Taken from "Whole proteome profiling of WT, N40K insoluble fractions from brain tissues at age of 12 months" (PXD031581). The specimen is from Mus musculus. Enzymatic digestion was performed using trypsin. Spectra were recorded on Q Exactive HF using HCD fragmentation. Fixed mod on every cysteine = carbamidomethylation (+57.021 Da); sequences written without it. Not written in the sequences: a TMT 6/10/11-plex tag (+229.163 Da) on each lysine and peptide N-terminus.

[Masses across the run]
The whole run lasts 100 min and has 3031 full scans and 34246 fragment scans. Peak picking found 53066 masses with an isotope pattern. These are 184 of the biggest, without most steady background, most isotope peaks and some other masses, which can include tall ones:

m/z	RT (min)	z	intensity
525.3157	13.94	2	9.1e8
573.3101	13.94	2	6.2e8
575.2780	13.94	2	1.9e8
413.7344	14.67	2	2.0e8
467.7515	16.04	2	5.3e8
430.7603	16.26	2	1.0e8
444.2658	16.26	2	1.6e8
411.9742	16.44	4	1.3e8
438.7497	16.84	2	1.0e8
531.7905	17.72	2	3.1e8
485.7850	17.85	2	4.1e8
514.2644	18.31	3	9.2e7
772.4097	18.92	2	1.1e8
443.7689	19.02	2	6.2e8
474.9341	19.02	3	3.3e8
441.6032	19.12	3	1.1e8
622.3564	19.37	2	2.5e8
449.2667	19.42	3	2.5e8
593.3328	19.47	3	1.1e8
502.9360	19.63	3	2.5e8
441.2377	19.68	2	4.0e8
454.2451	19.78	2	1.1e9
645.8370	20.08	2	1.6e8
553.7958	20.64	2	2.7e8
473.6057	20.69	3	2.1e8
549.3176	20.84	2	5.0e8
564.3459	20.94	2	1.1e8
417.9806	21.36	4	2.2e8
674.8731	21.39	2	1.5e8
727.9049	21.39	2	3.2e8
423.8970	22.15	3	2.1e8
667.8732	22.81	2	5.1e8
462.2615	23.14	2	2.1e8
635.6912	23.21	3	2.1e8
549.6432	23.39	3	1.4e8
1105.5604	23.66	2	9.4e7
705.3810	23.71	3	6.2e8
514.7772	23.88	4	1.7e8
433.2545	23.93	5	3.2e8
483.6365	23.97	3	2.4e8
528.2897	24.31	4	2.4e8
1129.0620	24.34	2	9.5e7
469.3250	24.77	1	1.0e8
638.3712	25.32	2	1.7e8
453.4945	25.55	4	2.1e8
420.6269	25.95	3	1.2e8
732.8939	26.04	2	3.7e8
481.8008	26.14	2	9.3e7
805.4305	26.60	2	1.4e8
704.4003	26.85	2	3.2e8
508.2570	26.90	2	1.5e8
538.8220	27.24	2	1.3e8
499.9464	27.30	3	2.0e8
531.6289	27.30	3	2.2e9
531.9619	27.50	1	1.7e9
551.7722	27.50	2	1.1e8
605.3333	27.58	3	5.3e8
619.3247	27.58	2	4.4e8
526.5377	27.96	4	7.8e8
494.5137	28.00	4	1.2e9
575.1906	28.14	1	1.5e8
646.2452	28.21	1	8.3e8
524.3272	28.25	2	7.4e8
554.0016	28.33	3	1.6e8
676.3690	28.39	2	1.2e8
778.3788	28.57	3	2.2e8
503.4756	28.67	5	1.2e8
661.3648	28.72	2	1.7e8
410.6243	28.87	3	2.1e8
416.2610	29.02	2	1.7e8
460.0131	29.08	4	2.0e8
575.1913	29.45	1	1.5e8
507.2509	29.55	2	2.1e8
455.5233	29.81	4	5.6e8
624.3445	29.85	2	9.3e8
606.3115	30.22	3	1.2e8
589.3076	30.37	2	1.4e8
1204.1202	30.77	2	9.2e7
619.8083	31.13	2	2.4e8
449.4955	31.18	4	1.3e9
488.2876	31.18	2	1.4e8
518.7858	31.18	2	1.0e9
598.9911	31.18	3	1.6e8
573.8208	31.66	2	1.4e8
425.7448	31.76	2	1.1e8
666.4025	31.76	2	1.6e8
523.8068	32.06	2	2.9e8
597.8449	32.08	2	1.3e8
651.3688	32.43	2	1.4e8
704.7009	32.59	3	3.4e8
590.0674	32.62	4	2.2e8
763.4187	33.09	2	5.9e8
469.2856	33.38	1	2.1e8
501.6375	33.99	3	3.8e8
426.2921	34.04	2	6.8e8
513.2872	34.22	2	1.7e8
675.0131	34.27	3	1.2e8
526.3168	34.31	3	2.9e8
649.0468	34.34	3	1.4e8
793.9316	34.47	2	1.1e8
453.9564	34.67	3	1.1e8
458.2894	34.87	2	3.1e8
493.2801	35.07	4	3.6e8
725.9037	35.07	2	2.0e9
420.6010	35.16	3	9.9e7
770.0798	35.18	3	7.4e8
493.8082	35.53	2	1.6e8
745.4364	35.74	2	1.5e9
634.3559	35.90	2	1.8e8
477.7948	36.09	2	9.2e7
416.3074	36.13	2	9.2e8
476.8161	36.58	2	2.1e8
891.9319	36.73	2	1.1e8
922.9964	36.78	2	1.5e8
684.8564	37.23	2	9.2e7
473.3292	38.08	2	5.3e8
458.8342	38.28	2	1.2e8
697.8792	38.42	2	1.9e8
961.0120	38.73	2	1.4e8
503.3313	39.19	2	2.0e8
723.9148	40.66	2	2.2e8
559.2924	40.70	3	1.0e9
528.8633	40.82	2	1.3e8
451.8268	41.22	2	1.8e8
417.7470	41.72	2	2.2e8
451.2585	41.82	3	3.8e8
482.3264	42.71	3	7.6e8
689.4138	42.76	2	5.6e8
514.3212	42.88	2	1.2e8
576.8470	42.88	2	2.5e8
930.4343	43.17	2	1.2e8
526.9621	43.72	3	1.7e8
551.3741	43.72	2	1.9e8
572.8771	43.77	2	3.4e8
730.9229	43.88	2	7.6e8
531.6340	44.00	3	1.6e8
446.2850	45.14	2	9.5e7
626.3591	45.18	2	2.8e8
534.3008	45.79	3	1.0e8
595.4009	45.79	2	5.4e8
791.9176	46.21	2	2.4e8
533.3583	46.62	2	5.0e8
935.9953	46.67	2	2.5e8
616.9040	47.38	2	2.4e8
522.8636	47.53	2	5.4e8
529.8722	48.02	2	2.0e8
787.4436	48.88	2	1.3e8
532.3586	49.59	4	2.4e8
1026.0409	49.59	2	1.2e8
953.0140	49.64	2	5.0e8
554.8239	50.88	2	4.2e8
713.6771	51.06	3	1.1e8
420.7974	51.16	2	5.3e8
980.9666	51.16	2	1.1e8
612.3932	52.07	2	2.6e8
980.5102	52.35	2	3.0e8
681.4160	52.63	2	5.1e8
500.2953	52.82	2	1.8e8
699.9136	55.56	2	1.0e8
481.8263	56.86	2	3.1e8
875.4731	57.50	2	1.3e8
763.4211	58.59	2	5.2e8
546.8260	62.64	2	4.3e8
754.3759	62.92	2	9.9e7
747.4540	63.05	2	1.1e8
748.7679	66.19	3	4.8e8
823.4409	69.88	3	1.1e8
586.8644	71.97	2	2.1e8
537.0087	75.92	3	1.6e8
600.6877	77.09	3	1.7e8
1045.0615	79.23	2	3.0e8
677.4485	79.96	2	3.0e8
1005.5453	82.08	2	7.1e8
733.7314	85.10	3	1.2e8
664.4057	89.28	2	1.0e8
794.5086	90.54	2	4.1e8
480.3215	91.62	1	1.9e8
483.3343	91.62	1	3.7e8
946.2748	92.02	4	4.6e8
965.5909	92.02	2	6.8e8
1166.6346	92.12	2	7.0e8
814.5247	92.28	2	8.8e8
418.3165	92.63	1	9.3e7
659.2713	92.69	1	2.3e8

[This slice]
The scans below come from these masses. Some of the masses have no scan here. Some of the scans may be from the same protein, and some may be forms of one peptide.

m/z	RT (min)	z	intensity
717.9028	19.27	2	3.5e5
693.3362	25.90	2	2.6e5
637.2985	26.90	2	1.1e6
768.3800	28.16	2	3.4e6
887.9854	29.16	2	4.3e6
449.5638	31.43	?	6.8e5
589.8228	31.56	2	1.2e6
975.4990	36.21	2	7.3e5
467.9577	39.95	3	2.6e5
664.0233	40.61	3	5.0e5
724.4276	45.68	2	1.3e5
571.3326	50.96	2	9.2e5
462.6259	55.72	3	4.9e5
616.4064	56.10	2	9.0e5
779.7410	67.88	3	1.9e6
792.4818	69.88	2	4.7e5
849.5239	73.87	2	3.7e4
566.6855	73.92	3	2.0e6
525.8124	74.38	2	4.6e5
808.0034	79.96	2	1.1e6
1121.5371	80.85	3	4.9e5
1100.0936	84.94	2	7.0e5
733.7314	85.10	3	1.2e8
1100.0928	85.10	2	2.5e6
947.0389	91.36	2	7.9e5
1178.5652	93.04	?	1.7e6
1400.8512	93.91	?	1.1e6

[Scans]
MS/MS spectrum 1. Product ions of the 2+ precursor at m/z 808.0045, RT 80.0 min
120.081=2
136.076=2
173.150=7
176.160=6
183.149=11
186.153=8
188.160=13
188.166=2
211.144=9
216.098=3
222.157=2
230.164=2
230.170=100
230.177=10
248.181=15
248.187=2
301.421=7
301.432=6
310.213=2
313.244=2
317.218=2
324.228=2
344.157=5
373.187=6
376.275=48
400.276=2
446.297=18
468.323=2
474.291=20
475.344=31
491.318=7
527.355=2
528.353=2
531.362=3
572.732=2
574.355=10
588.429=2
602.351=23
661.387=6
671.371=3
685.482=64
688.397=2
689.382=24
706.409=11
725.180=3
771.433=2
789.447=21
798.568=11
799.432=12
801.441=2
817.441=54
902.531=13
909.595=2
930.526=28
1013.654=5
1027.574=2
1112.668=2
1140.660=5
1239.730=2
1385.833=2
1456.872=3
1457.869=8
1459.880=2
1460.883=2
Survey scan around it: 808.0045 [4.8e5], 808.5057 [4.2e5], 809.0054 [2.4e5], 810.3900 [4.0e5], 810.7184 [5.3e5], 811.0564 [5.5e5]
Annotated peaks: 376.275: y1, 475.344: y2, 588.429: y3, 685.482: y4, 798.568: y5, 1013.654: y7, 474.291: b2, 602.351: b3, 689.382: b4, 817.441: b5, 930.526: b6, 1027.574: b7, 1140.660: b8, 1239.730: b9, 909.595: y6-NH3, 671.371: b4-H2O, 799.432: b5-H2O, 446.297: a2, 574.355: a3, 661.387: a4, 789.447: a5, 902.531: a6, 1112.668: a8, 183.149: int. LP-CO, 211.144: int. LP, 216.098: int. QS, 310.213: int. PIV, 324.228: int. LPI, 344.157: int. QSQ, 120.081: Imm-F, 230.170: intact tag
Sequence: PFQSQLPIVK (almost certain)
Source protein: E3 ubiquitin-protein ligase MYCBP2 (Mycbp2, Q7TPH6)

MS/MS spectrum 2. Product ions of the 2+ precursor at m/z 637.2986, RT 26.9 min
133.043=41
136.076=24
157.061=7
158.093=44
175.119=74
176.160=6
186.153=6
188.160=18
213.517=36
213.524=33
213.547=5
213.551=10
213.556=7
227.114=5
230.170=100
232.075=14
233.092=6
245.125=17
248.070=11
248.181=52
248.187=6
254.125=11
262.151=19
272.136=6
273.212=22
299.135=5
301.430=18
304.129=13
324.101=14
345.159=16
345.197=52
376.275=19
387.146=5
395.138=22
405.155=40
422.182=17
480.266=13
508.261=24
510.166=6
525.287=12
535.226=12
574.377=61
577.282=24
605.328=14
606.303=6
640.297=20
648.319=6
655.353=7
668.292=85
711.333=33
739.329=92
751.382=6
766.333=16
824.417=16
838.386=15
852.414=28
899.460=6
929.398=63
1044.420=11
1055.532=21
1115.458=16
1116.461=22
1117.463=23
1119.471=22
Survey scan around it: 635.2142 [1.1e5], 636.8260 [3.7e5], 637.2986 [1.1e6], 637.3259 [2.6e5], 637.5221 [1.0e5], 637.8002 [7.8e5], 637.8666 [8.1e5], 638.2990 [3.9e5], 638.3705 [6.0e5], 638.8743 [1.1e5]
Annotated peaks: 175.119: y1, 262.151: y2, 422.182: y3, 606.303: y5, 766.333: y6, 929.398: y7, 345.197: b1, 508.261: b2, 668.292: b3, 739.329: b4, 852.414: b5, 158.093: y1-NH3, 245.125: y2-NH3, 405.155: y3-NH3, 480.266: a2, 640.297: a3, 711.333: a4, 824.417: a5, 232.075: int. CA, 248.070: int. CS, 324.101: int. YC, 345.159: int. CAI, 395.138: int. YCA, 133.043: Imm-C(cam), 136.076: Imm-Y, 230.170: intact tag
Sequence: DYCAICSR (almost certain)
Source protein: FHF complex subunit HOOK interacting protein 2A (Fhip2a, Q8CDM8)

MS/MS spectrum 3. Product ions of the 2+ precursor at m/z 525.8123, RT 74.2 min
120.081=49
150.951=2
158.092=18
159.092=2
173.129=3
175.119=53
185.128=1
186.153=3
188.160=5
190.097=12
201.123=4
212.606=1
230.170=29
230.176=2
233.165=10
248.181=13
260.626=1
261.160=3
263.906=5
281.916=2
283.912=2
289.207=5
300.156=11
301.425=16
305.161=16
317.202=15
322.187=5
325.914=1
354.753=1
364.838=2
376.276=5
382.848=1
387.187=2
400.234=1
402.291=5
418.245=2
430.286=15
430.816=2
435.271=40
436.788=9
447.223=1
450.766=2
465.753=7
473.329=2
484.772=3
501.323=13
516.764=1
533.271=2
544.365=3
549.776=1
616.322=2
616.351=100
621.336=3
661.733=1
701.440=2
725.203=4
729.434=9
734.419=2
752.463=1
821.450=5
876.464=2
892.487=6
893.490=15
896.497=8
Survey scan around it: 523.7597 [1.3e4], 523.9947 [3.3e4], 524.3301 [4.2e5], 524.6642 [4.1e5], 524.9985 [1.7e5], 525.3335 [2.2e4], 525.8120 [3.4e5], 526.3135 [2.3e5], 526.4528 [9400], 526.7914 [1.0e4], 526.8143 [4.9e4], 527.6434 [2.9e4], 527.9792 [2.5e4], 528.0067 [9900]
Annotated peaks: 175.119: y1, 322.187: y2, 435.271: y3, 621.336: y5, 734.419: y6, 317.202: b1, 430.286: b2, 501.323: b3, 616.351: b4, 729.434: b5, 158.092: y1-NH3, 305.161: y2-NH3, 418.245: y3-NH3, 533.271: y4-NH3, 289.207: a1, 402.291: a2, 473.329: a3, 701.440: a5, 185.128: int. LA, 233.165: int. LF-CO, 261.160: int. LF, 300.156: int. LAD, 447.223: int. ADLF, 120.081: Imm-F, 230.170: intact tag
Sequence: SLADLFR (almost certain)
Source protein: Transforming acidic coiled-coil-containing protein 2 (Tacc2, Q9JJG0)

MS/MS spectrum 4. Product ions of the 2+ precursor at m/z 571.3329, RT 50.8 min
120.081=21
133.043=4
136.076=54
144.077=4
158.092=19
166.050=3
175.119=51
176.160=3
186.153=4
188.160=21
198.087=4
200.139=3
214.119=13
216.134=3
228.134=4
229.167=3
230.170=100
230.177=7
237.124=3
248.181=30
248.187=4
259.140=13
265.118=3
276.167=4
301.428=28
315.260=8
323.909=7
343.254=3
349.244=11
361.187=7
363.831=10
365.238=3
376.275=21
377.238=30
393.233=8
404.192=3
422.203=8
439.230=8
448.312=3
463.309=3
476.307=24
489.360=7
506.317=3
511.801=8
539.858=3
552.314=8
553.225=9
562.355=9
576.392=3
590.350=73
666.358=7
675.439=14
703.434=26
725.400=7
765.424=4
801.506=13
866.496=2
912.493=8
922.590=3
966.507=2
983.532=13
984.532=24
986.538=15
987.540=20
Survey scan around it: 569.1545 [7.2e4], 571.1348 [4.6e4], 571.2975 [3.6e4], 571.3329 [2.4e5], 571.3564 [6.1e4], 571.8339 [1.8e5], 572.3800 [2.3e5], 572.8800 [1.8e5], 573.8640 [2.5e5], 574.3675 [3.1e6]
Annotated peaks: 175.119: y1, 276.167: y2, 439.230: y3, 552.314: y4, 666.358: y5, 765.424: y6, 377.238: b1, 476.307: b2, 590.350: b3, 703.434: b4, 866.496: b5, 158.092: y1-NH3, 259.140: y2-NH3, 422.203: y3-NH3, 349.244: a1, 448.312: a2, 562.355: a3, 675.439: a4, 200.139: int. NL-CO, 214.119: int. VN, 228.134: int. NL, 237.124: int. YT-CO, 265.118: int. YT, 120.081: Imm-F, 136.076: Imm-Y, 230.170: intact tag
Sequence: FVNLYTR (almost certain)
Source protein: Activating signal cointegrator 1 (Trip4, Q9QXN3)

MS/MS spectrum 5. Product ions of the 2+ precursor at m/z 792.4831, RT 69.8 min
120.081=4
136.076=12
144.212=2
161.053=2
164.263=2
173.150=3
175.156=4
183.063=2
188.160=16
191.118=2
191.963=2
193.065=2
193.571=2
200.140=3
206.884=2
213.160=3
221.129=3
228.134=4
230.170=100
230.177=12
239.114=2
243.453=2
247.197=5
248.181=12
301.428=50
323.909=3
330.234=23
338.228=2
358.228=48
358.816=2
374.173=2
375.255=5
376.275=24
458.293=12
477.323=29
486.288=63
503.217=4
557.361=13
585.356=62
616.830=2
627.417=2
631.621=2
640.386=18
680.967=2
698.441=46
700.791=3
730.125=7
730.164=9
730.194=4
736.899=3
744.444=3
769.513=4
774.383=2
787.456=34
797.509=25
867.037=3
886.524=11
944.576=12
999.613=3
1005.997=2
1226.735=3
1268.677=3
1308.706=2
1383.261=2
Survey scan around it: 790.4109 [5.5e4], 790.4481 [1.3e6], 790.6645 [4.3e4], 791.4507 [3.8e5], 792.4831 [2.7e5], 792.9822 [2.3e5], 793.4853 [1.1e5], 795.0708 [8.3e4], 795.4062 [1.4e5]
Annotated peaks: 376.275: y1, 477.323: y2, 640.386: y3, 787.456: y4, 886.524: y5, 999.613: y6, 1226.735: y8, 358.228: b1, 486.288: b2, 585.356: b3, 698.441: b4, 797.509: b5, 944.576: b6, 330.234: a1, 458.293: a2, 557.361: a3, 769.513: a5, 200.140: int. QV-CO, 213.160: int. VL, 228.134: int. QV, 120.081: Imm-F, 136.076: Imm-Y, 230.170: intact tag
Sequence: QQVLVFYTK (almost certain)
Source protein: FHF complex subunit HOOK interacting protein 2A (Fhip2a, Q8CDM8)

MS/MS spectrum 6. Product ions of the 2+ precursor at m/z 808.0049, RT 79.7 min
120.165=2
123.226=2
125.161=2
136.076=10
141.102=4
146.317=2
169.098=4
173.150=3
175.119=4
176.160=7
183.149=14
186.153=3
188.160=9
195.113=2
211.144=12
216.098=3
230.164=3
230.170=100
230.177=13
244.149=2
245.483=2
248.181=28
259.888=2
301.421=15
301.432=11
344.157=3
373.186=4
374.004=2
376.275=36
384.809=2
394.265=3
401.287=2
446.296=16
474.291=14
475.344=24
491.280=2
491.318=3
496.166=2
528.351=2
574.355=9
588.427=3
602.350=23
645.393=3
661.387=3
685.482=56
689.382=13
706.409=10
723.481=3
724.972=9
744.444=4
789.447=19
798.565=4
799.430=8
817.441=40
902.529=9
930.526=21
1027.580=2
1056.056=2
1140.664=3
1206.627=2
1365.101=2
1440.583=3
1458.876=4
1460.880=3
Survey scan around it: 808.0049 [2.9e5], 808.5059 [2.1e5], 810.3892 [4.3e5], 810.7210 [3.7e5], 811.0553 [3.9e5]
Same precursor as scan 1 and at about the same time. Recurring here: that scan's b6, b7, b8, y1, y2, y3, y4 and y5.
Annotated peaks: 376.275: y1, 475.344: y2, 588.427: y3, 685.482: y4, 798.565: y5, 474.291: b2, 602.350: b3, 689.382: b4, 817.441: b5, 930.526: b6, 1027.580: b7, 1140.664: b8, 799.430: b5-H2O, 446.296: a2, 574.355: a3, 661.387: a4, 789.447: a5, 902.529: a6, 183.149: int. LP-CO, 211.144: int. LP, 216.098: int. QS, 344.157: int. QSQ, 230.170: intact tag
Sequence: PFQSQLPIVK (almost certain)
Source protein: E3 ubiquitin-protein ligase MYCBP2 (Mycbp2, Q7TPH6)

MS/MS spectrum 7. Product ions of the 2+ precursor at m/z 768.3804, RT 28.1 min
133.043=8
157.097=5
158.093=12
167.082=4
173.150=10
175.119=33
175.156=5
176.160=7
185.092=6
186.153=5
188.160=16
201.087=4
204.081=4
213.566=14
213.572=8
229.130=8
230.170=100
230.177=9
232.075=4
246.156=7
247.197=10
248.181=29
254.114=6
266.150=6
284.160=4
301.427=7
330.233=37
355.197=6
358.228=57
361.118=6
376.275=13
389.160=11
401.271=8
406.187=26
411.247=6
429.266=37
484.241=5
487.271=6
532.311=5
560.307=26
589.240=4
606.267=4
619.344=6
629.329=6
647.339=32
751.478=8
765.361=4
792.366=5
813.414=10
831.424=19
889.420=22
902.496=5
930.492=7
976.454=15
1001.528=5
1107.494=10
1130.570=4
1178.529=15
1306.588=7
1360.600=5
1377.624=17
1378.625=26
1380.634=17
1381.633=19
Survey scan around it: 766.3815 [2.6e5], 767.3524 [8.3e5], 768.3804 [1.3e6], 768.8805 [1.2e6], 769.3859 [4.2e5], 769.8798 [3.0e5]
Annotated peaks: 175.119: y1, 246.156: y2, 406.187: y3, 606.267: y5, 792.366: y7, 889.420: y8, 976.454: y9, 1107.494: y10, 1178.529: y11, 358.228: b1, 429.266: b2, 560.307: b3, 647.339: b4, 831.424: b6, 930.492: b7, 1001.528: b8, 1130.570: b9, 158.093: y1-NH3, 229.130: y2-NH3, 389.160: y3-NH3, 589.240: y5-NH3, 629.329: b4-H2O, 813.414: b6-H2O, 330.233: a1, 401.271: a2, 532.311: a3, 619.344: a4, 902.496: a7, 157.097: int. SP-CO, 167.082: int. SP-H2O, 185.092: int. SP, 201.087: int. AE, 204.081: int. CA-CO, 232.075: int. CA, 266.150: int. PSV-H2O, 284.160: int. PSV, 355.197: int. PSVA, 361.118: int. AEC, 484.241: int. PSVAE, 133.043: Imm-C(cam), 230.170: intact tag
Sequence: QAMSPSVAECAR (almost certain)
Source protein: E3 ubiquitin-protein ligase MYCBP2 (Mycbp2, Q7TPH6)

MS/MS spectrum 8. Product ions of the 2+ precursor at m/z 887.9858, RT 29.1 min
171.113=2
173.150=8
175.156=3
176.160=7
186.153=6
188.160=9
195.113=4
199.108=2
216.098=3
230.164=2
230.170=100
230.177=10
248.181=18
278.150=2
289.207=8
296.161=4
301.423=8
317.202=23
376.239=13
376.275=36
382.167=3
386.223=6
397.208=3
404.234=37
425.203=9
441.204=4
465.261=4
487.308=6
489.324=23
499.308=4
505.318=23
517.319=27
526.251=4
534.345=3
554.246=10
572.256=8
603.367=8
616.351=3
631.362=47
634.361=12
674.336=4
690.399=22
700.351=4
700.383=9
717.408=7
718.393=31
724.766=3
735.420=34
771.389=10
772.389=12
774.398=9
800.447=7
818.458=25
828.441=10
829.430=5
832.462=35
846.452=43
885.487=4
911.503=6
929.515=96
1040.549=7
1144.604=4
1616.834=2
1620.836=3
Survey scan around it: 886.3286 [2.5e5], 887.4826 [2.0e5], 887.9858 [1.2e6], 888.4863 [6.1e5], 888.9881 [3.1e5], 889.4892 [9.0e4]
Annotated peaks: 376.275: y1, 505.318: y2, 634.361: y3, 832.462: y5, 929.515: y6, 465.261: y6^2+, 1144.604: y8, 317.202: b1, 404.234: b2, 517.319: b3, 631.362: b4, 718.393: b5, 846.452: b6, 1040.549: b8, 487.308: y2-H2O, 616.351: y3-H2O, 911.503: y6-H2O, 386.223: b2-H2O, 499.308: b3-H2O, 700.383: b5-H2O, 828.441: b6-H2O, 829.430: b6-NH3, 289.207: a1, 376.239: a2, 489.324: a3, 603.367: a4, 690.399: a5, 818.458: a6, 171.113: int. PT-CO, 195.113: int. PP, 199.108: int. PT, 216.098: int. SQ, 278.150: int. PPT-H2O, 296.161: int. PPT, 425.203: int. PPTE, 554.246: int. PPTEE, 230.170: intact tag
Sequence: SSLNSQPPTEEK (almost certain)
Source protein: E3 ubiquitin-protein ligase MYCBP2 (Mycbp2, Q7TPH6)

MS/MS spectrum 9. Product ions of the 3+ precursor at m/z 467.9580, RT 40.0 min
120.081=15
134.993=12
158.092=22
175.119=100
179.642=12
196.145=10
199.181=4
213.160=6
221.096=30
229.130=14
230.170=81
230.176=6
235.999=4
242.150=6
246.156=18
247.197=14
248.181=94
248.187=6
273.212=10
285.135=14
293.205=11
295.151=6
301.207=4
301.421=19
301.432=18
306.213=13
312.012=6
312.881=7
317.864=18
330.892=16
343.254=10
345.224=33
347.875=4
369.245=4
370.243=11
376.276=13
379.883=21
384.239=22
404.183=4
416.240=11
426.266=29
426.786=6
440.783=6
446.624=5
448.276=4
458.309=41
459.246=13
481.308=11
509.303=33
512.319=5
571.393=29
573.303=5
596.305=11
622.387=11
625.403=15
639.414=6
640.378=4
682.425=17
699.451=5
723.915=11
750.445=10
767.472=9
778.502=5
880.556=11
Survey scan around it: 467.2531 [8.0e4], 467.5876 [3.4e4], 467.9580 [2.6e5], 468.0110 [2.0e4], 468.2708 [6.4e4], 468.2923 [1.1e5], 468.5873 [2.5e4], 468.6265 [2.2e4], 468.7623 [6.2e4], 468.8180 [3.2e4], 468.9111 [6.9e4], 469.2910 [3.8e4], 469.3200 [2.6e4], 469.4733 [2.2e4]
Annotated peaks: 175.119: y1, 246.156: y2, 345.224: y3, 458.309: y4, 571.393: y5, 699.451: y6, 416.240: b5^2+, 158.092: y1-NH3, 229.130: y2-NH3, 682.425: y6-NH3, 426.266: b2-NH3, 573.303: b3-NH3, 639.414: b4-CH4SO, 767.472: b5-CH4SO, 880.556: b6-CH4SO, 446.624: parent-CH4SO^3+, 230.170: intact tag
Sequence: RGM[Oxidation]IQLIVAR (almost certain)
Source protein: Partitioning defective 3 homolog (Pard3, Q99NH2)

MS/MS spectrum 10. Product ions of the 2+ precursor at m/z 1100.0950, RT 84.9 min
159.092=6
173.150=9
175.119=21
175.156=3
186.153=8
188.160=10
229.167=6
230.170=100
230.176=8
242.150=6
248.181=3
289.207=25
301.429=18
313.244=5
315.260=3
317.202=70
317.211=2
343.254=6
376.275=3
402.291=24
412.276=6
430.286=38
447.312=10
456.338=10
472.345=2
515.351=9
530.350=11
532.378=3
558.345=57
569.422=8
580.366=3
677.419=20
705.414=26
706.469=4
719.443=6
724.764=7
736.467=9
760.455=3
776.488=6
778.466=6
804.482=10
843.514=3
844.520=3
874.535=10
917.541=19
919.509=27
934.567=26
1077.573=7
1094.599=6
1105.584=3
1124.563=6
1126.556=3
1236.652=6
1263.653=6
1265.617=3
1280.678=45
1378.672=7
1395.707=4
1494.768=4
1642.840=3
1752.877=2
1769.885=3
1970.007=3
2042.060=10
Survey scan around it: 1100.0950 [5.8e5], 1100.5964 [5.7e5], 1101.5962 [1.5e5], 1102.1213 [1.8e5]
Annotated peaks: 934.567: y7, 1094.599: y8, 1280.678: y9, 1395.707: y10, 1494.768: y11, 1769.885: y13, 317.202: b1, 430.286: b2, 558.345: b3, 705.414: b4, 804.482: b5, 919.509: b6, 1105.584: b7, 1265.617: b8, 917.541: y7-NH3, 1077.573: y8-NH3, 1263.653: y9-NH3, 1378.672: y10-NH3, 1752.877: y13-NH3, 412.276: b2-H2O, 289.207: a1, 402.291: a2, 530.350: a3, 677.419: a4, 776.488: a5, 242.150: int. IQ, 760.455: int. PTGFK, 159.092: Imm-W, 230.170: intact tag
Sequence: SIQFVDWCPTGFKVG (almost certain)
Source protein: Tubulin alpha-1B chain (Tuba1b, P05213) (or a close relative)

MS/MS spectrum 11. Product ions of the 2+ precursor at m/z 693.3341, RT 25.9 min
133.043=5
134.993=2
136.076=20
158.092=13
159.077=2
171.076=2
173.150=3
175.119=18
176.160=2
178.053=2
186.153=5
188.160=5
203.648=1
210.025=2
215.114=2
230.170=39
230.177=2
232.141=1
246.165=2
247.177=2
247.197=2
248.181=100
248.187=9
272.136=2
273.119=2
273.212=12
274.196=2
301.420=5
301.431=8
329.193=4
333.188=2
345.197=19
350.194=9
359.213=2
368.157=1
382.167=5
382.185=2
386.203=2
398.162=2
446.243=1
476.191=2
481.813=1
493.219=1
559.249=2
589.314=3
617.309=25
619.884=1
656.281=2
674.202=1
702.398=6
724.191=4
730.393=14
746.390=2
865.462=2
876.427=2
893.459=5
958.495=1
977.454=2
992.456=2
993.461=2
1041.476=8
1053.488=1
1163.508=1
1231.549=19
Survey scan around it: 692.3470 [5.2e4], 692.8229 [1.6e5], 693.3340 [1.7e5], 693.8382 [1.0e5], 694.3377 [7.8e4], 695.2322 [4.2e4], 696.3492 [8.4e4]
Annotated peaks: 175.119: y1, 232.141: y2, 333.188: y3, 493.219: y4, 656.281: y5, 1041.476: y9, 345.197: b1, 446.243: b2, 617.309: b4, 730.393: b5, 893.459: b6, 1053.488: b7, 158.092: y1-NH3, 215.114: y2-NH3, 476.191: y4-NH3, 876.427: b6-NH3, 589.314: a4, 702.398: a5, 865.462: a6, 273.119: int. TGN, 386.203: int. TGNL, 133.043: Imm-C(cam), 136.076: Imm-Y, 230.170: intact tag
Sequence: DTGNLYCTGR (highly likely)
Source protein: Desmocollin-2 (Dsc2, P55292)

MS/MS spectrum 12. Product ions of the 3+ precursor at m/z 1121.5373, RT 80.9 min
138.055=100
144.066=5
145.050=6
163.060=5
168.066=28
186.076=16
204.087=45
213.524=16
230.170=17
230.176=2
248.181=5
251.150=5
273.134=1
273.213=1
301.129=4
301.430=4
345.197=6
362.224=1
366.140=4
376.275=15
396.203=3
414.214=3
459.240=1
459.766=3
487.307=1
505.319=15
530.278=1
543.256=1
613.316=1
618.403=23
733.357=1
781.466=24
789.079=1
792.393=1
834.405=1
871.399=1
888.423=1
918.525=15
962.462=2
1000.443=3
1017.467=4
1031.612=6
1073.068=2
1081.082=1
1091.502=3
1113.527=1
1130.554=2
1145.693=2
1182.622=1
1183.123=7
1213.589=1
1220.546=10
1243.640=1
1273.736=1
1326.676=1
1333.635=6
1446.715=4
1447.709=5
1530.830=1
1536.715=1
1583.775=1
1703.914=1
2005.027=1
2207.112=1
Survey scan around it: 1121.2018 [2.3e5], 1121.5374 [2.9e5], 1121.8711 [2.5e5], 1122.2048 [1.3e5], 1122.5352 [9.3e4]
Annotated peaks: 376.275: y1, 505.319: y2, 618.403: y3, 781.466: y4, 918.525: y5, 459.766: y5^2+, 1031.612: y6, 1273.736: y8, 1530.830: y10, 345.197: b1, 459.240: b2, 530.278: b3, 888.423: b6, 1017.467: b7, 1130.554: b8, 1243.640: b9, 487.307: y2-H2O, 613.316: b4-H2O, 871.399: b6-NH3, 1000.443: b7-NH3, 1113.527: b8-NH3, 138.055: HexNAc fragment oxonium, 144.066: HexNAc fragment oxonium, 168.066: HexNAc-2H2O oxonium, 186.076: HexNAc-H2O oxonium, 204.087: HexNAc oxonium, 366.140: HexHexNAc oxonium, 1081.082: Y0^2+, 1182.622: Y1^2+, 251.150: int. LH, 273.134: int. HY-CO, 301.129: int. HY, 414.214: int. LHY, 543.256: int. HYLE, 230.170: intact tag
Sequence: DNATQEEILHYLEK, glycosylated (about 1200 Da of glycan, composition uncertain), taking the precursor as the M+1 isotope peak (highly likely)
Source protein: Prosaposin (Psap, Q61207)

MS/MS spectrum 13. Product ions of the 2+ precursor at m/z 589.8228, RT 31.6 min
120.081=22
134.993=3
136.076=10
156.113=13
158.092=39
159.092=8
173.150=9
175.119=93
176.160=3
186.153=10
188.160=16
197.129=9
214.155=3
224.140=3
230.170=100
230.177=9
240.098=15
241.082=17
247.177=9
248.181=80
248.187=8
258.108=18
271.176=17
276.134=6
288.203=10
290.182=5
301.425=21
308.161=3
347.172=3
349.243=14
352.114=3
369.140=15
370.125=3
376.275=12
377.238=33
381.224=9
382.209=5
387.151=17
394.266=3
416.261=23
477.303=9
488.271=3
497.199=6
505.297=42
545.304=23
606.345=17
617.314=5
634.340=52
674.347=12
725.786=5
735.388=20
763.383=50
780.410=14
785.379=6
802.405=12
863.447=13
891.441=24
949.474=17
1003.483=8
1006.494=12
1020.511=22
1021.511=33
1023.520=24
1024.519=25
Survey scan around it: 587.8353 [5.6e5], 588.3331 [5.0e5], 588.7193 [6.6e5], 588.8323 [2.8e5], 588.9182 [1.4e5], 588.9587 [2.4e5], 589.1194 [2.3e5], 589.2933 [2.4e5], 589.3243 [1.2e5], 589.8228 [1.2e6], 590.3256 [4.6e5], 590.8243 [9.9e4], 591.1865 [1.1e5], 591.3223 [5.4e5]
Annotated peaks: 175.119: y1, 288.203: y2, 416.261: y3, 545.304: y4, 674.347: y5, 802.405: y6, 377.238: b1, 505.297: b2, 634.340: b3, 763.383: b4, 891.441: b5, 158.092: y1-NH3, 271.176: y2-NH3, 785.379: y6-NH3, 488.271: b2-NH3, 617.314: b3-NH3, 349.243: a1, 477.303: a2, 606.345: a3, 735.388: a4, 863.447: a5, 240.098: int. QE-H2O, 258.108: int. QE, 369.140: int. QEE-H2O, 387.151: int. QEE, 120.081: Imm-F, 230.170: intact tag
Sequence: FQEEQIR (more likely than not); or FQEEQLR (less likely)
I/L variants: identical fragment masses.
Source protein: Trichohyalin (Tchh, A0A0B4J1F9)

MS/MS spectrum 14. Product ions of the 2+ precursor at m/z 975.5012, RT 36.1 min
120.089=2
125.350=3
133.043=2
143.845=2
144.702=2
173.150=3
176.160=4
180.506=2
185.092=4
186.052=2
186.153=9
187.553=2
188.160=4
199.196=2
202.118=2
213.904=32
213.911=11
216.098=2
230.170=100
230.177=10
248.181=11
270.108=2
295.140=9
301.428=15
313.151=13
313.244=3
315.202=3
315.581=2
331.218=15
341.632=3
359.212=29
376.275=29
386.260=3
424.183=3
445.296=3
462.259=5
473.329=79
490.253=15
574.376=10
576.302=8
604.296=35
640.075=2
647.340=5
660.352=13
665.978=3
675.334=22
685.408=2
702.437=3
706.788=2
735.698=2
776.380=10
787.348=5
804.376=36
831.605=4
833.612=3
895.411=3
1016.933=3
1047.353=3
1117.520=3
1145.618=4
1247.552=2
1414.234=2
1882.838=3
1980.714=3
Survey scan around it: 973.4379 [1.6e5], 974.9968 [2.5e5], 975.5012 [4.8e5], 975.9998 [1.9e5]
Annotated peaks: 376.275: y1, 473.329: y2, 574.376: y3, 702.437: y4, 1145.618: y8, 359.212: b1, 490.253: b2, 604.296: b3, 675.334: b4, 804.376: b5, 1247.552: b9, 685.408: y4-NH3, 787.348: b5-NH3, 331.218: a1, 462.259: a2, 576.302: a3, 647.340: a4, 776.380: a5, 185.092: int. PS, 216.098: int. SQ, 295.140: int. PSQ-H2O, 313.151: int. PSQ, 230.170: intact tag
Sequence: EMNAEPSQMQTPK picked at isotope +1 (almost certain)
Source protein: Partitioning defective 3 homolog (Pard3, Q99NH2)

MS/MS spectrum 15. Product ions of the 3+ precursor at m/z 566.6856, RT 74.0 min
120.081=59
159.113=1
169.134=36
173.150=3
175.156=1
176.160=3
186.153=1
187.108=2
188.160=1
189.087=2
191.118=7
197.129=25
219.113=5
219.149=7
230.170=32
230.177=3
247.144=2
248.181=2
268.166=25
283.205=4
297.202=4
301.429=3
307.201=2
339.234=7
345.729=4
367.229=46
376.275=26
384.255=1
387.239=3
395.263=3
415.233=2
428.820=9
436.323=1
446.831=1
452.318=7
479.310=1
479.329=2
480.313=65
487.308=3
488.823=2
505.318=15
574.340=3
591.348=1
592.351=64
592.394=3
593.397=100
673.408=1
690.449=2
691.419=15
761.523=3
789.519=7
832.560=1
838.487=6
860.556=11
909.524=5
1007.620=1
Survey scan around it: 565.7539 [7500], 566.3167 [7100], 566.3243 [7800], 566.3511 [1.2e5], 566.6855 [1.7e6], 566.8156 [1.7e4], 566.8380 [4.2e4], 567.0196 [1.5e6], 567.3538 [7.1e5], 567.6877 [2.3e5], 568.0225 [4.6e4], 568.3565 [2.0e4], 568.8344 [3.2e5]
Annotated peaks: 376.275: y1, 505.318: y2, 592.351: y3, 691.419: y4, 838.487: y5, 909.524: y6, 367.229: b1, 480.313: b2, 593.397: b3, 297.202: b3^2+, 690.449: b4, 345.729: b4^2+, 789.519: b5, 395.263: b5^2+, 860.556: b6, 1007.620: b7, 487.308: y2-H2O, 574.340: y3-H2O, 673.408: y4-H2O, 339.234: a1, 452.318: a2, 761.523: a5, 832.560: a6, 159.113: int. VS-CO, 169.134: int. PV-CO, 187.108: int. VS, 191.118: int. AF-CO, 197.129: int. PV, 219.113: int. AF, 219.149: int. FV-CO, 247.144: int. FV, 268.166: int. PVA, 415.233: int. PVAF, 120.081: Imm-F, 230.170: intact tag
Sequence: HLIPVAFVSEK (almost certain)
Source protein: Adherens junction-associated protein 1 (Ajap1, A2ALI5)

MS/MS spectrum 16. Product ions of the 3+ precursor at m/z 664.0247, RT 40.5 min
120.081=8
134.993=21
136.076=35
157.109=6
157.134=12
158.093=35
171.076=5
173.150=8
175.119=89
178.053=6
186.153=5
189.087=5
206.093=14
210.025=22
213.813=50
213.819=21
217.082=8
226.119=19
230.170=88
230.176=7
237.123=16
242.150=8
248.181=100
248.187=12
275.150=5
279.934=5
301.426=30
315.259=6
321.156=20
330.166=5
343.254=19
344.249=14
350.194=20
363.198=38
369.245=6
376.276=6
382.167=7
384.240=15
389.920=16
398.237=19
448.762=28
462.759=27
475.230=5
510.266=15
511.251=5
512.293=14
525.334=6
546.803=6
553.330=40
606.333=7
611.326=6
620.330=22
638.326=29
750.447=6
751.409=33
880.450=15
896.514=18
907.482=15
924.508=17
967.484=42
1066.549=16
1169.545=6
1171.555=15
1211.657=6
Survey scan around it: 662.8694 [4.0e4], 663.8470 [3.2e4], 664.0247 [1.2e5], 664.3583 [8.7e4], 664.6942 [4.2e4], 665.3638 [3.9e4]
Annotated peaks: 175.119: y1, 510.266: y4, 638.326: y5, 751.409: y6, 880.450: y7, 967.484: y8, 1066.549: y9, 398.237: b5^2+, 924.508: b6, 462.759: b6^2+, 512.293: b7^2+, 620.330: b9^2+, 157.109: y1-H2O, 158.093: y1-NH3, 321.156: y2-NH3, 553.330: b3-NH3, 907.482: b6-NH3, 546.803: b8-H2O^2+, 611.326: b9-H2O^2+, 896.514: a6, 189.087: int. SE-CO, 217.082: int. SE, 226.119: int. PQ, 242.150: int. LQ, 330.166: int. SEL, 136.076: Imm-Y, 230.170: intact tag
Sequence: RPSPQEVSELQATYR (almost certain)
Source protein: Activating signal cointegrator 1 (Trip4, Q9QXN3)

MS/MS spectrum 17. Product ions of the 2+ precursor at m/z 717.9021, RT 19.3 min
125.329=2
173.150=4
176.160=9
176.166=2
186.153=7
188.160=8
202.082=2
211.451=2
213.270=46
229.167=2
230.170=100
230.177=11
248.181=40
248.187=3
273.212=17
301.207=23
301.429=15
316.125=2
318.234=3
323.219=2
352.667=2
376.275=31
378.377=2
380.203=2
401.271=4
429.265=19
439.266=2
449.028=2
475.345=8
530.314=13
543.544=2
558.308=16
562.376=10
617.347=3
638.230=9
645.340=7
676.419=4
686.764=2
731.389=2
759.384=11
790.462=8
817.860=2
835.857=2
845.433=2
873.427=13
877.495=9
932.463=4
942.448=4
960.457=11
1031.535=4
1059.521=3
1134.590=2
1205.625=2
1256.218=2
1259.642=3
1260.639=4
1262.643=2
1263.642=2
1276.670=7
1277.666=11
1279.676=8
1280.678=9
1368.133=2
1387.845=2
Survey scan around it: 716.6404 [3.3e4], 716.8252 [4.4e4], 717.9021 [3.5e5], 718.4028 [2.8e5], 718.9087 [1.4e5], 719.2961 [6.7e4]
Annotated peaks: 376.275: y1, 475.345: y2, 562.376: y3, 676.419: y4, 790.462: y5, 877.495: y6, 1134.590: y8, 301.207: b1, 429.265: b2, 558.308: b3, 645.340: b4, 759.384: b5, 873.427: b6, 960.457: b7, 1059.521: b8, 942.448: b7-H2O, 273.212: a1, 401.271: a2, 530.314: a3, 617.347: a4, 731.389: a5, 845.433: a6, 932.463: a7, 1031.535: a8, 316.125: int. SNN, 230.170: intact tag
Sequence: AQESNNSVK (almost certain)
Source protein: Activating signal cointegrator 1 (Trip4, Q9QXN3)

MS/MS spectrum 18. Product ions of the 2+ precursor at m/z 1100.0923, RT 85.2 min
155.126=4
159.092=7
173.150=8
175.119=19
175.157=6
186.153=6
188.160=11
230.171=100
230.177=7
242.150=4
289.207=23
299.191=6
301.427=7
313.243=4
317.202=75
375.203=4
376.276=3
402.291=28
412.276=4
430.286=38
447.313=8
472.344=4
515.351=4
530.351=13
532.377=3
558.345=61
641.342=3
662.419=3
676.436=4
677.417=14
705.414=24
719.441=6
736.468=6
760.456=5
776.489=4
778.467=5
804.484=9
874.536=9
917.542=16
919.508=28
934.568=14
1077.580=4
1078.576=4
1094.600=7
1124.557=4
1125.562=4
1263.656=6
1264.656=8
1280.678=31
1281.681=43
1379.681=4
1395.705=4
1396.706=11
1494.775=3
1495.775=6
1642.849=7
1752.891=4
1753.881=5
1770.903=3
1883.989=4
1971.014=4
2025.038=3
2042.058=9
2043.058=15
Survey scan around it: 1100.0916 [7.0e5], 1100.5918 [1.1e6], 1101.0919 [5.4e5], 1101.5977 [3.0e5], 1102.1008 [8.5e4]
The same precursor as scan 10 and at about the same time. The peaks in common include scan 10's b4, b5, b6, y7, y8, y9, y10 and y11.
Annotated peaks: 736.468: y5, 934.568: y7, 1094.600: y8, 1280.678: y9, 1395.705: y10, 1494.775: y11, 317.202: b1, 430.286: b2, 558.345: b3, 705.414: b4, 804.484: b5, 919.508: b6, 2025.038: b13, 662.419: y4-NH3, 719.441: y5-NH3, 917.542: y7-NH3, 1077.580: y8-NH3, 1263.656: y9-NH3, 1752.891: y13-NH3, 412.276: b2-H2O, 289.207: a1, 402.291: a2, 530.351: a3, 677.417: a4, 776.489: a5, 242.150: int. IQ, 375.203: int. QFV, 760.456: int. PTGFK, 159.092: Imm-W, 230.171: intact tag, 1078.576: y8-NH3 13C, 1264.656: y9-NH3 13C, 1281.681: y9 13C, 1495.775: y11 13C, 1753.881: y13-NH3 13C
Sequence: SIQFVDWCPTGFKVG (almost certain)
Source protein: Tubulin alpha-1B chain (Tuba1b, P05213) (or a close relative)

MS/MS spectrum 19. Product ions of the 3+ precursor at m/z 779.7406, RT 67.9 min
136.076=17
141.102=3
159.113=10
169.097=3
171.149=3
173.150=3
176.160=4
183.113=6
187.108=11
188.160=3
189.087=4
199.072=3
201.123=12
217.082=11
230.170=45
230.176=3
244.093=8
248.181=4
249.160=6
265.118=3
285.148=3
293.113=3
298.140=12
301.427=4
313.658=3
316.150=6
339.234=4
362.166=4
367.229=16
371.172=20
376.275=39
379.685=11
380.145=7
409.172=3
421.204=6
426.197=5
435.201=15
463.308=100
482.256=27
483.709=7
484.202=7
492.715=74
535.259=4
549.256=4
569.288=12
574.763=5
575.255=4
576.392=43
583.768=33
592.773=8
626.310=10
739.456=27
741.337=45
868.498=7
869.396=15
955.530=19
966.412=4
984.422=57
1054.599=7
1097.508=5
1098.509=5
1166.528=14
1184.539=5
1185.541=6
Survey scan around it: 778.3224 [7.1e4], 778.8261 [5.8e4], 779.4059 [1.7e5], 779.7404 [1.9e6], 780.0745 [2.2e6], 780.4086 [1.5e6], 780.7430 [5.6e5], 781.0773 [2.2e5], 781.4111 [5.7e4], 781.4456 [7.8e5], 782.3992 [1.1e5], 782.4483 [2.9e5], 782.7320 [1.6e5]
Annotated peaks: 376.275: y1, 463.308: y2, 576.392: y3, 739.456: y4, 868.498: y5, 955.530: y6, 1054.599: y7, 367.229: b1, 482.256: b2, 569.288: b3, 285.148: b3^2+, 626.310: b4, 313.658: b4^2+, 741.337: b5, 371.172: b5^2+, 869.396: b6, 435.201: b6^2+, 984.422: b7, 492.715: b7^2+, 1097.508: b8, 549.256: b8^2+, 1184.539: b9, 592.773: b9^2+, 362.166: b5-H2O^2+, 426.197: b6-H2O^2+, 966.412: b7-H2O, 483.709: b7-H2O^2+, 484.202: b7-NH3^2+, 1166.528: b9-H2O, 583.768: b9-H2O^2+, 339.234: a1, 159.113: int. SV-CO, 169.097: int. SV-H2O, 183.113: int. IS-H2O, 187.108: int. SV, 189.087: int. SE-CO, 199.072: int. SE-H2O, 201.123: int. IS, 217.082: int. SE, 244.093: int. DQ, 265.118: int. EY-CO, 293.113: int. EY, 298.140: int. DIS-H2O, 316.150: int. DIS, 380.145: int. SEY, 136.076: Imm-Y, 230.170: intact tag, 1098.509: b8 13C, 1185.541: b9 13C
Sequence: HDSGDQDISVVSEYISK (almost certain)
Source protein: 5'-nucleotidase (Nt5e, Q61503)

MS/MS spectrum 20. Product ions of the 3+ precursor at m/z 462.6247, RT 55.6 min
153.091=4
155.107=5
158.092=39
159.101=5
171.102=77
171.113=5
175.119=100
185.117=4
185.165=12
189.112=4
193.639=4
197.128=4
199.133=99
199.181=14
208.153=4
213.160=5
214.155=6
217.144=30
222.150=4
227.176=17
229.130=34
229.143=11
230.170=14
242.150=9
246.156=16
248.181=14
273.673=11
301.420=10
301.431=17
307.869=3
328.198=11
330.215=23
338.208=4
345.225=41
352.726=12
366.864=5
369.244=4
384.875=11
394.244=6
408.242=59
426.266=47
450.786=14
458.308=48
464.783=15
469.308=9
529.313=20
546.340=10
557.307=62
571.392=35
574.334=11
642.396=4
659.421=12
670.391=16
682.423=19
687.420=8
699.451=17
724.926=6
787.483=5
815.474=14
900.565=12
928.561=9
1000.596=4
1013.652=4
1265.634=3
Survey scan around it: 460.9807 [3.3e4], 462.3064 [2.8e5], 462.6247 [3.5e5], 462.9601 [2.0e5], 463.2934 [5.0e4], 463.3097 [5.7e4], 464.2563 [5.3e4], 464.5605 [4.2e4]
Against scan 9, the neutral mass is about 16.00 Da lighter. The peaks in common include scan 9's y1, y2, y3, y4, y5 and y6. Moved by the same mass, divided by the ion's charge: that scan's b5^2+ to 408.242.
Annotated peaks: 175.119: y1, 246.156: y2, 345.225: y3, 458.308: y4, 571.392: y5, 699.451: y6, 1000.596: y9, 193.639: b1^2+, 222.150: b2^2+, 574.334: b3, 687.420: b4, 815.474: b5, 408.242: b5^2+, 928.561: b6, 464.783: b6^2+, 158.092: y1-NH3, 229.130: y2-NH3, 328.198: y3-NH3, 682.423: y6-NH3, 426.266: b2-NH3, 557.307: b3-NH3, 670.391: b4-NH3, 546.340: a3, 659.421: a4, 787.483: a5, 900.565: a6, 171.113: int. VA, 185.165: int. IV-CO, 199.181: int. LI-CO, 213.160: int. IV, 214.155: int. IQ-CO, 227.176: int. LI, 242.150: int. IQ, 230.170: intact tag
Sequence: RGMIQLIVAR (almost certain)
Source protein: Partitioning defective 3 homolog (Pard3, Q99NH2)

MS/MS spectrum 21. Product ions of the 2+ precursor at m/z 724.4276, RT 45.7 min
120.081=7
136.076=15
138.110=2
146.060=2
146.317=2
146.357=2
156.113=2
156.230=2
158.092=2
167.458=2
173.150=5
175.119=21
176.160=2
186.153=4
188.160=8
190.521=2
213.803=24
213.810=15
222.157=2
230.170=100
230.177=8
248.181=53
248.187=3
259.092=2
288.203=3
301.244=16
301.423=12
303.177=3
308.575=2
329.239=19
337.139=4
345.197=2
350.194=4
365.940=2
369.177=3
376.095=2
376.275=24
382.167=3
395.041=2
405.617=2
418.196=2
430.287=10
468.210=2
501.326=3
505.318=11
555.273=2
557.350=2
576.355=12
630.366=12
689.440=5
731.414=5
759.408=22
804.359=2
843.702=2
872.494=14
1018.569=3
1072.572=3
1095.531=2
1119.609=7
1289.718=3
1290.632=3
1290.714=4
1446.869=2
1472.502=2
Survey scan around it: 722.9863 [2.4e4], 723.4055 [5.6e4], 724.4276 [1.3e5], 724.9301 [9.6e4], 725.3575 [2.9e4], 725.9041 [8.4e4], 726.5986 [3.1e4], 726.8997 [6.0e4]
Annotated peaks: 376.275: y1, 505.318: y2, 576.355: y3, 689.440: y4, 1018.569: y7, 1119.609: y8, 329.239: b1, 430.287: b2, 501.326: b3, 630.366: b4, 759.408: b5, 872.494: b6, 1072.572: b8, 301.244: a1, 731.414: a5, 230.170: intact tag
Sequence: VTAEELAEK (almost certain)
Source protein: DGAT1/2-independent enzyme synthesizing storage lipids (Tmem68, Q9D850)

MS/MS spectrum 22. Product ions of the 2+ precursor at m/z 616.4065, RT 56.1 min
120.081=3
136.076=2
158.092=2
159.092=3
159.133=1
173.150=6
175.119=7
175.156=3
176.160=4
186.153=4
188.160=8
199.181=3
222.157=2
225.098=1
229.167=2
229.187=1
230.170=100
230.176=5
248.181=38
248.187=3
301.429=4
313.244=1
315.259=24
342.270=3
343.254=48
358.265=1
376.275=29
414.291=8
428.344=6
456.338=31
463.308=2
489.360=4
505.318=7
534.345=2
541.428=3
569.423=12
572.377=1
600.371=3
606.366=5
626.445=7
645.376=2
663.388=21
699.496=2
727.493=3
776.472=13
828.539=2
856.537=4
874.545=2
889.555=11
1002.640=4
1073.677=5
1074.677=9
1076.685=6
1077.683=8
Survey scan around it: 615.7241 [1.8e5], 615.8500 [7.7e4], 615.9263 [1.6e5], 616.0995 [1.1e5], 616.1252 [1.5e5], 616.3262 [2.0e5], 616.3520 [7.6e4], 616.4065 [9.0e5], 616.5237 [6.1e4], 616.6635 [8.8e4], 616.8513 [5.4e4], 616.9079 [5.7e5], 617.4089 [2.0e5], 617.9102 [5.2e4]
Annotated peaks: 376.275: y1, 505.318: y2, 606.366: y3, 663.388: y4, 776.472: y5, 889.555: y6, 343.254: b1, 456.338: b2, 569.423: b3, 626.445: b4, 727.493: b5, 856.537: b6, 358.265: y1-H2O, 645.376: y4-H2O, 315.259: a1, 428.344: a2, 541.428: a3, 699.496: a5, 828.539: a6, 230.170: intact tag
Sequence: LLLGTEK (almost certain)
Source protein: Prosaposin (Psap, Q61207)

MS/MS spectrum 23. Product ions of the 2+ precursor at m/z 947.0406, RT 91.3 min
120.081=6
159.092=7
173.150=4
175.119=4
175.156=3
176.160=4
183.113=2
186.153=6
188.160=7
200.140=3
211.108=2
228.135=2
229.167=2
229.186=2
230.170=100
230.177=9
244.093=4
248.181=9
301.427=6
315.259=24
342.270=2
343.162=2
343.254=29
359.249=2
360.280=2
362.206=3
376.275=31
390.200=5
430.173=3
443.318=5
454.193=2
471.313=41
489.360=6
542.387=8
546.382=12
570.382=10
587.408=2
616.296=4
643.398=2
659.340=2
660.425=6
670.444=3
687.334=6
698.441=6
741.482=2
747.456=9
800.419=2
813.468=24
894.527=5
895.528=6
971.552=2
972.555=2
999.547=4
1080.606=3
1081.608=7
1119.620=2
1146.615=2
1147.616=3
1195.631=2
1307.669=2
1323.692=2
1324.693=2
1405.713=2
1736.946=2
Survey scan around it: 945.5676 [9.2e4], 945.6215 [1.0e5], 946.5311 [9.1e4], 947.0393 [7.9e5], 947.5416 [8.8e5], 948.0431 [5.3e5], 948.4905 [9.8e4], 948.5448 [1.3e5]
Annotated peaks: 376.275: y1, 489.360: y2, 546.382: y3, 660.425: y4, 747.456: y5, 894.527: y6, 1080.606: y7, 1195.631: y8, 1323.692: y9, 343.254: b1, 471.313: b2, 570.382: b3, 698.441: b4, 813.468: b5, 999.547: b6, 1146.615: b7, 359.249: y1-NH3, 643.398: y4-NH3, 315.259: a1, 443.318: a2, 542.387: a3, 670.444: a4, 971.552: a6, 200.140: int. QV-CO, 228.135: int. QV, 244.093: int. QD, 343.162: int. VQD, 430.173: int. QDW, 120.081: Imm-F, 159.092: Imm-W, 230.170: intact tag, 972.555: a6 13C, 1324.693: y9 13C
Sequence: IQVQDWFSNGIK (almost certain)
Source protein: E3 ubiquitin-protein ligase MYCBP2 (Mycbp2, Q7TPH6)

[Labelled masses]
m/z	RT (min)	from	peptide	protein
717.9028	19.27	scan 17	AQESNNSVK	Trip4
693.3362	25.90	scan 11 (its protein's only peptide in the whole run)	DTGNLYCTGR	Dsc2 (rests on one peptide)
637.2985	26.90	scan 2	DYCAICSR	Fhip2a
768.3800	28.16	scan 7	QAMSPSVAECAR	Mycbp2
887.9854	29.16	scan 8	SSLNSQPPTEEK	Mycbp2
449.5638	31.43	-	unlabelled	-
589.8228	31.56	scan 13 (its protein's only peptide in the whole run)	FQEEQIR (I or L uncertain)	Tchh (rests on one peptide)
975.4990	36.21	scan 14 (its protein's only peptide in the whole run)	EMNAEPSQMQTPK picked at isotope +1	Pard3 (rests on one peptide)
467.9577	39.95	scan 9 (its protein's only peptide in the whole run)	RGM[Oxidation]IQLIVAR	Pard3 (rests on one peptide)
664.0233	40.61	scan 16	RPSPQEVSELQATYR	Trip4
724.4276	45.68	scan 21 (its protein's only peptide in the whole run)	VTAEELAEK	Tmem68 (rests on one peptide)
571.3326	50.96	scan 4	FVNLYTR	Trip4
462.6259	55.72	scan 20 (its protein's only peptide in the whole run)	RGMIQLIVAR	Pard3 (rests on one peptide)
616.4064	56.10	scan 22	LLLGTEK	Psap
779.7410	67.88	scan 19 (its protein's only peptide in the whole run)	HDSGDQDISVVSEYISK	Nt5e (rests on one peptide)
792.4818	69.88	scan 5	QQVLVFYTK	Fhip2a
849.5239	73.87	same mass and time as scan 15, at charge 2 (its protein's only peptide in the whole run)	HLIPVAFVSEK	Ajap1 (rests on one peptide)
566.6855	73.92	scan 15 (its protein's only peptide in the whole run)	HLIPVAFVSEK	Ajap1 (rests on one peptide)
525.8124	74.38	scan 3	SLADLFR	Tacc2
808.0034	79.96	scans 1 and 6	PFQSQLPIVK	Mycbp2
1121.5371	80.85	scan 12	DNATQEEILHYLEK plus an N-glycan near 1200 Da; its composition is open, taking the precursor as the M+1 isotope peak	Psap
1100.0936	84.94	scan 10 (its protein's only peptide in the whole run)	SIQFVDWCPTGFKVG	Tuba1b (or a close relative) (rests on one peptide)
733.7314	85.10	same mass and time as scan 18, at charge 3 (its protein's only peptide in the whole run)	SIQFVDWCPTGFKVG	Tuba1b (or a close relative) (rests on one peptide)
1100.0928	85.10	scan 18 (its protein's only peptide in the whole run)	SIQFVDWCPTGFKVG	Tuba1b (or a close relative) (rests on one peptide)
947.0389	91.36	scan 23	IQVQDWFSNGIK	Mycbp2
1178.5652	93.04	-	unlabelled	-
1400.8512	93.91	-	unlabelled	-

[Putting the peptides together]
- Scans 1, 6, 7, 8 and 23: 4 peptides of E3 ubiquitin-protein ligase MYCBP2 (Mycbp2, Q7TPH6). These scans cover residues 335-346, 3093-3104, 3142-3153 and 3442-3451 of its 4749 residues.
- Scans 2 and 5: 2 peptides of FHF complex subunit HOOK interacting protein 2A (Fhip2a, Q8CDM8). These scans cover residues 105-113 and 603-610 of its 764 residues.
- Scans 4, 16 and 17: 3 peptides of Activating signal cointegrator 1 (Trip4, Q9QXN3). These scans cover residues 136-144, 149-155 and 475-489 of its 581 residues.
- Scans 9, 14 and 20: 2 peptides of Partitioning defective 3 homolog (Pard3, Q99NH2). These scans cover residues 555-567 and 673-682 of its 1333 residues.
- Scans 12 and 22: 2 peptides of Prosaposin (Psap, Q61207). These scans cover residues 79-92 and 521-527 of its 557 residues.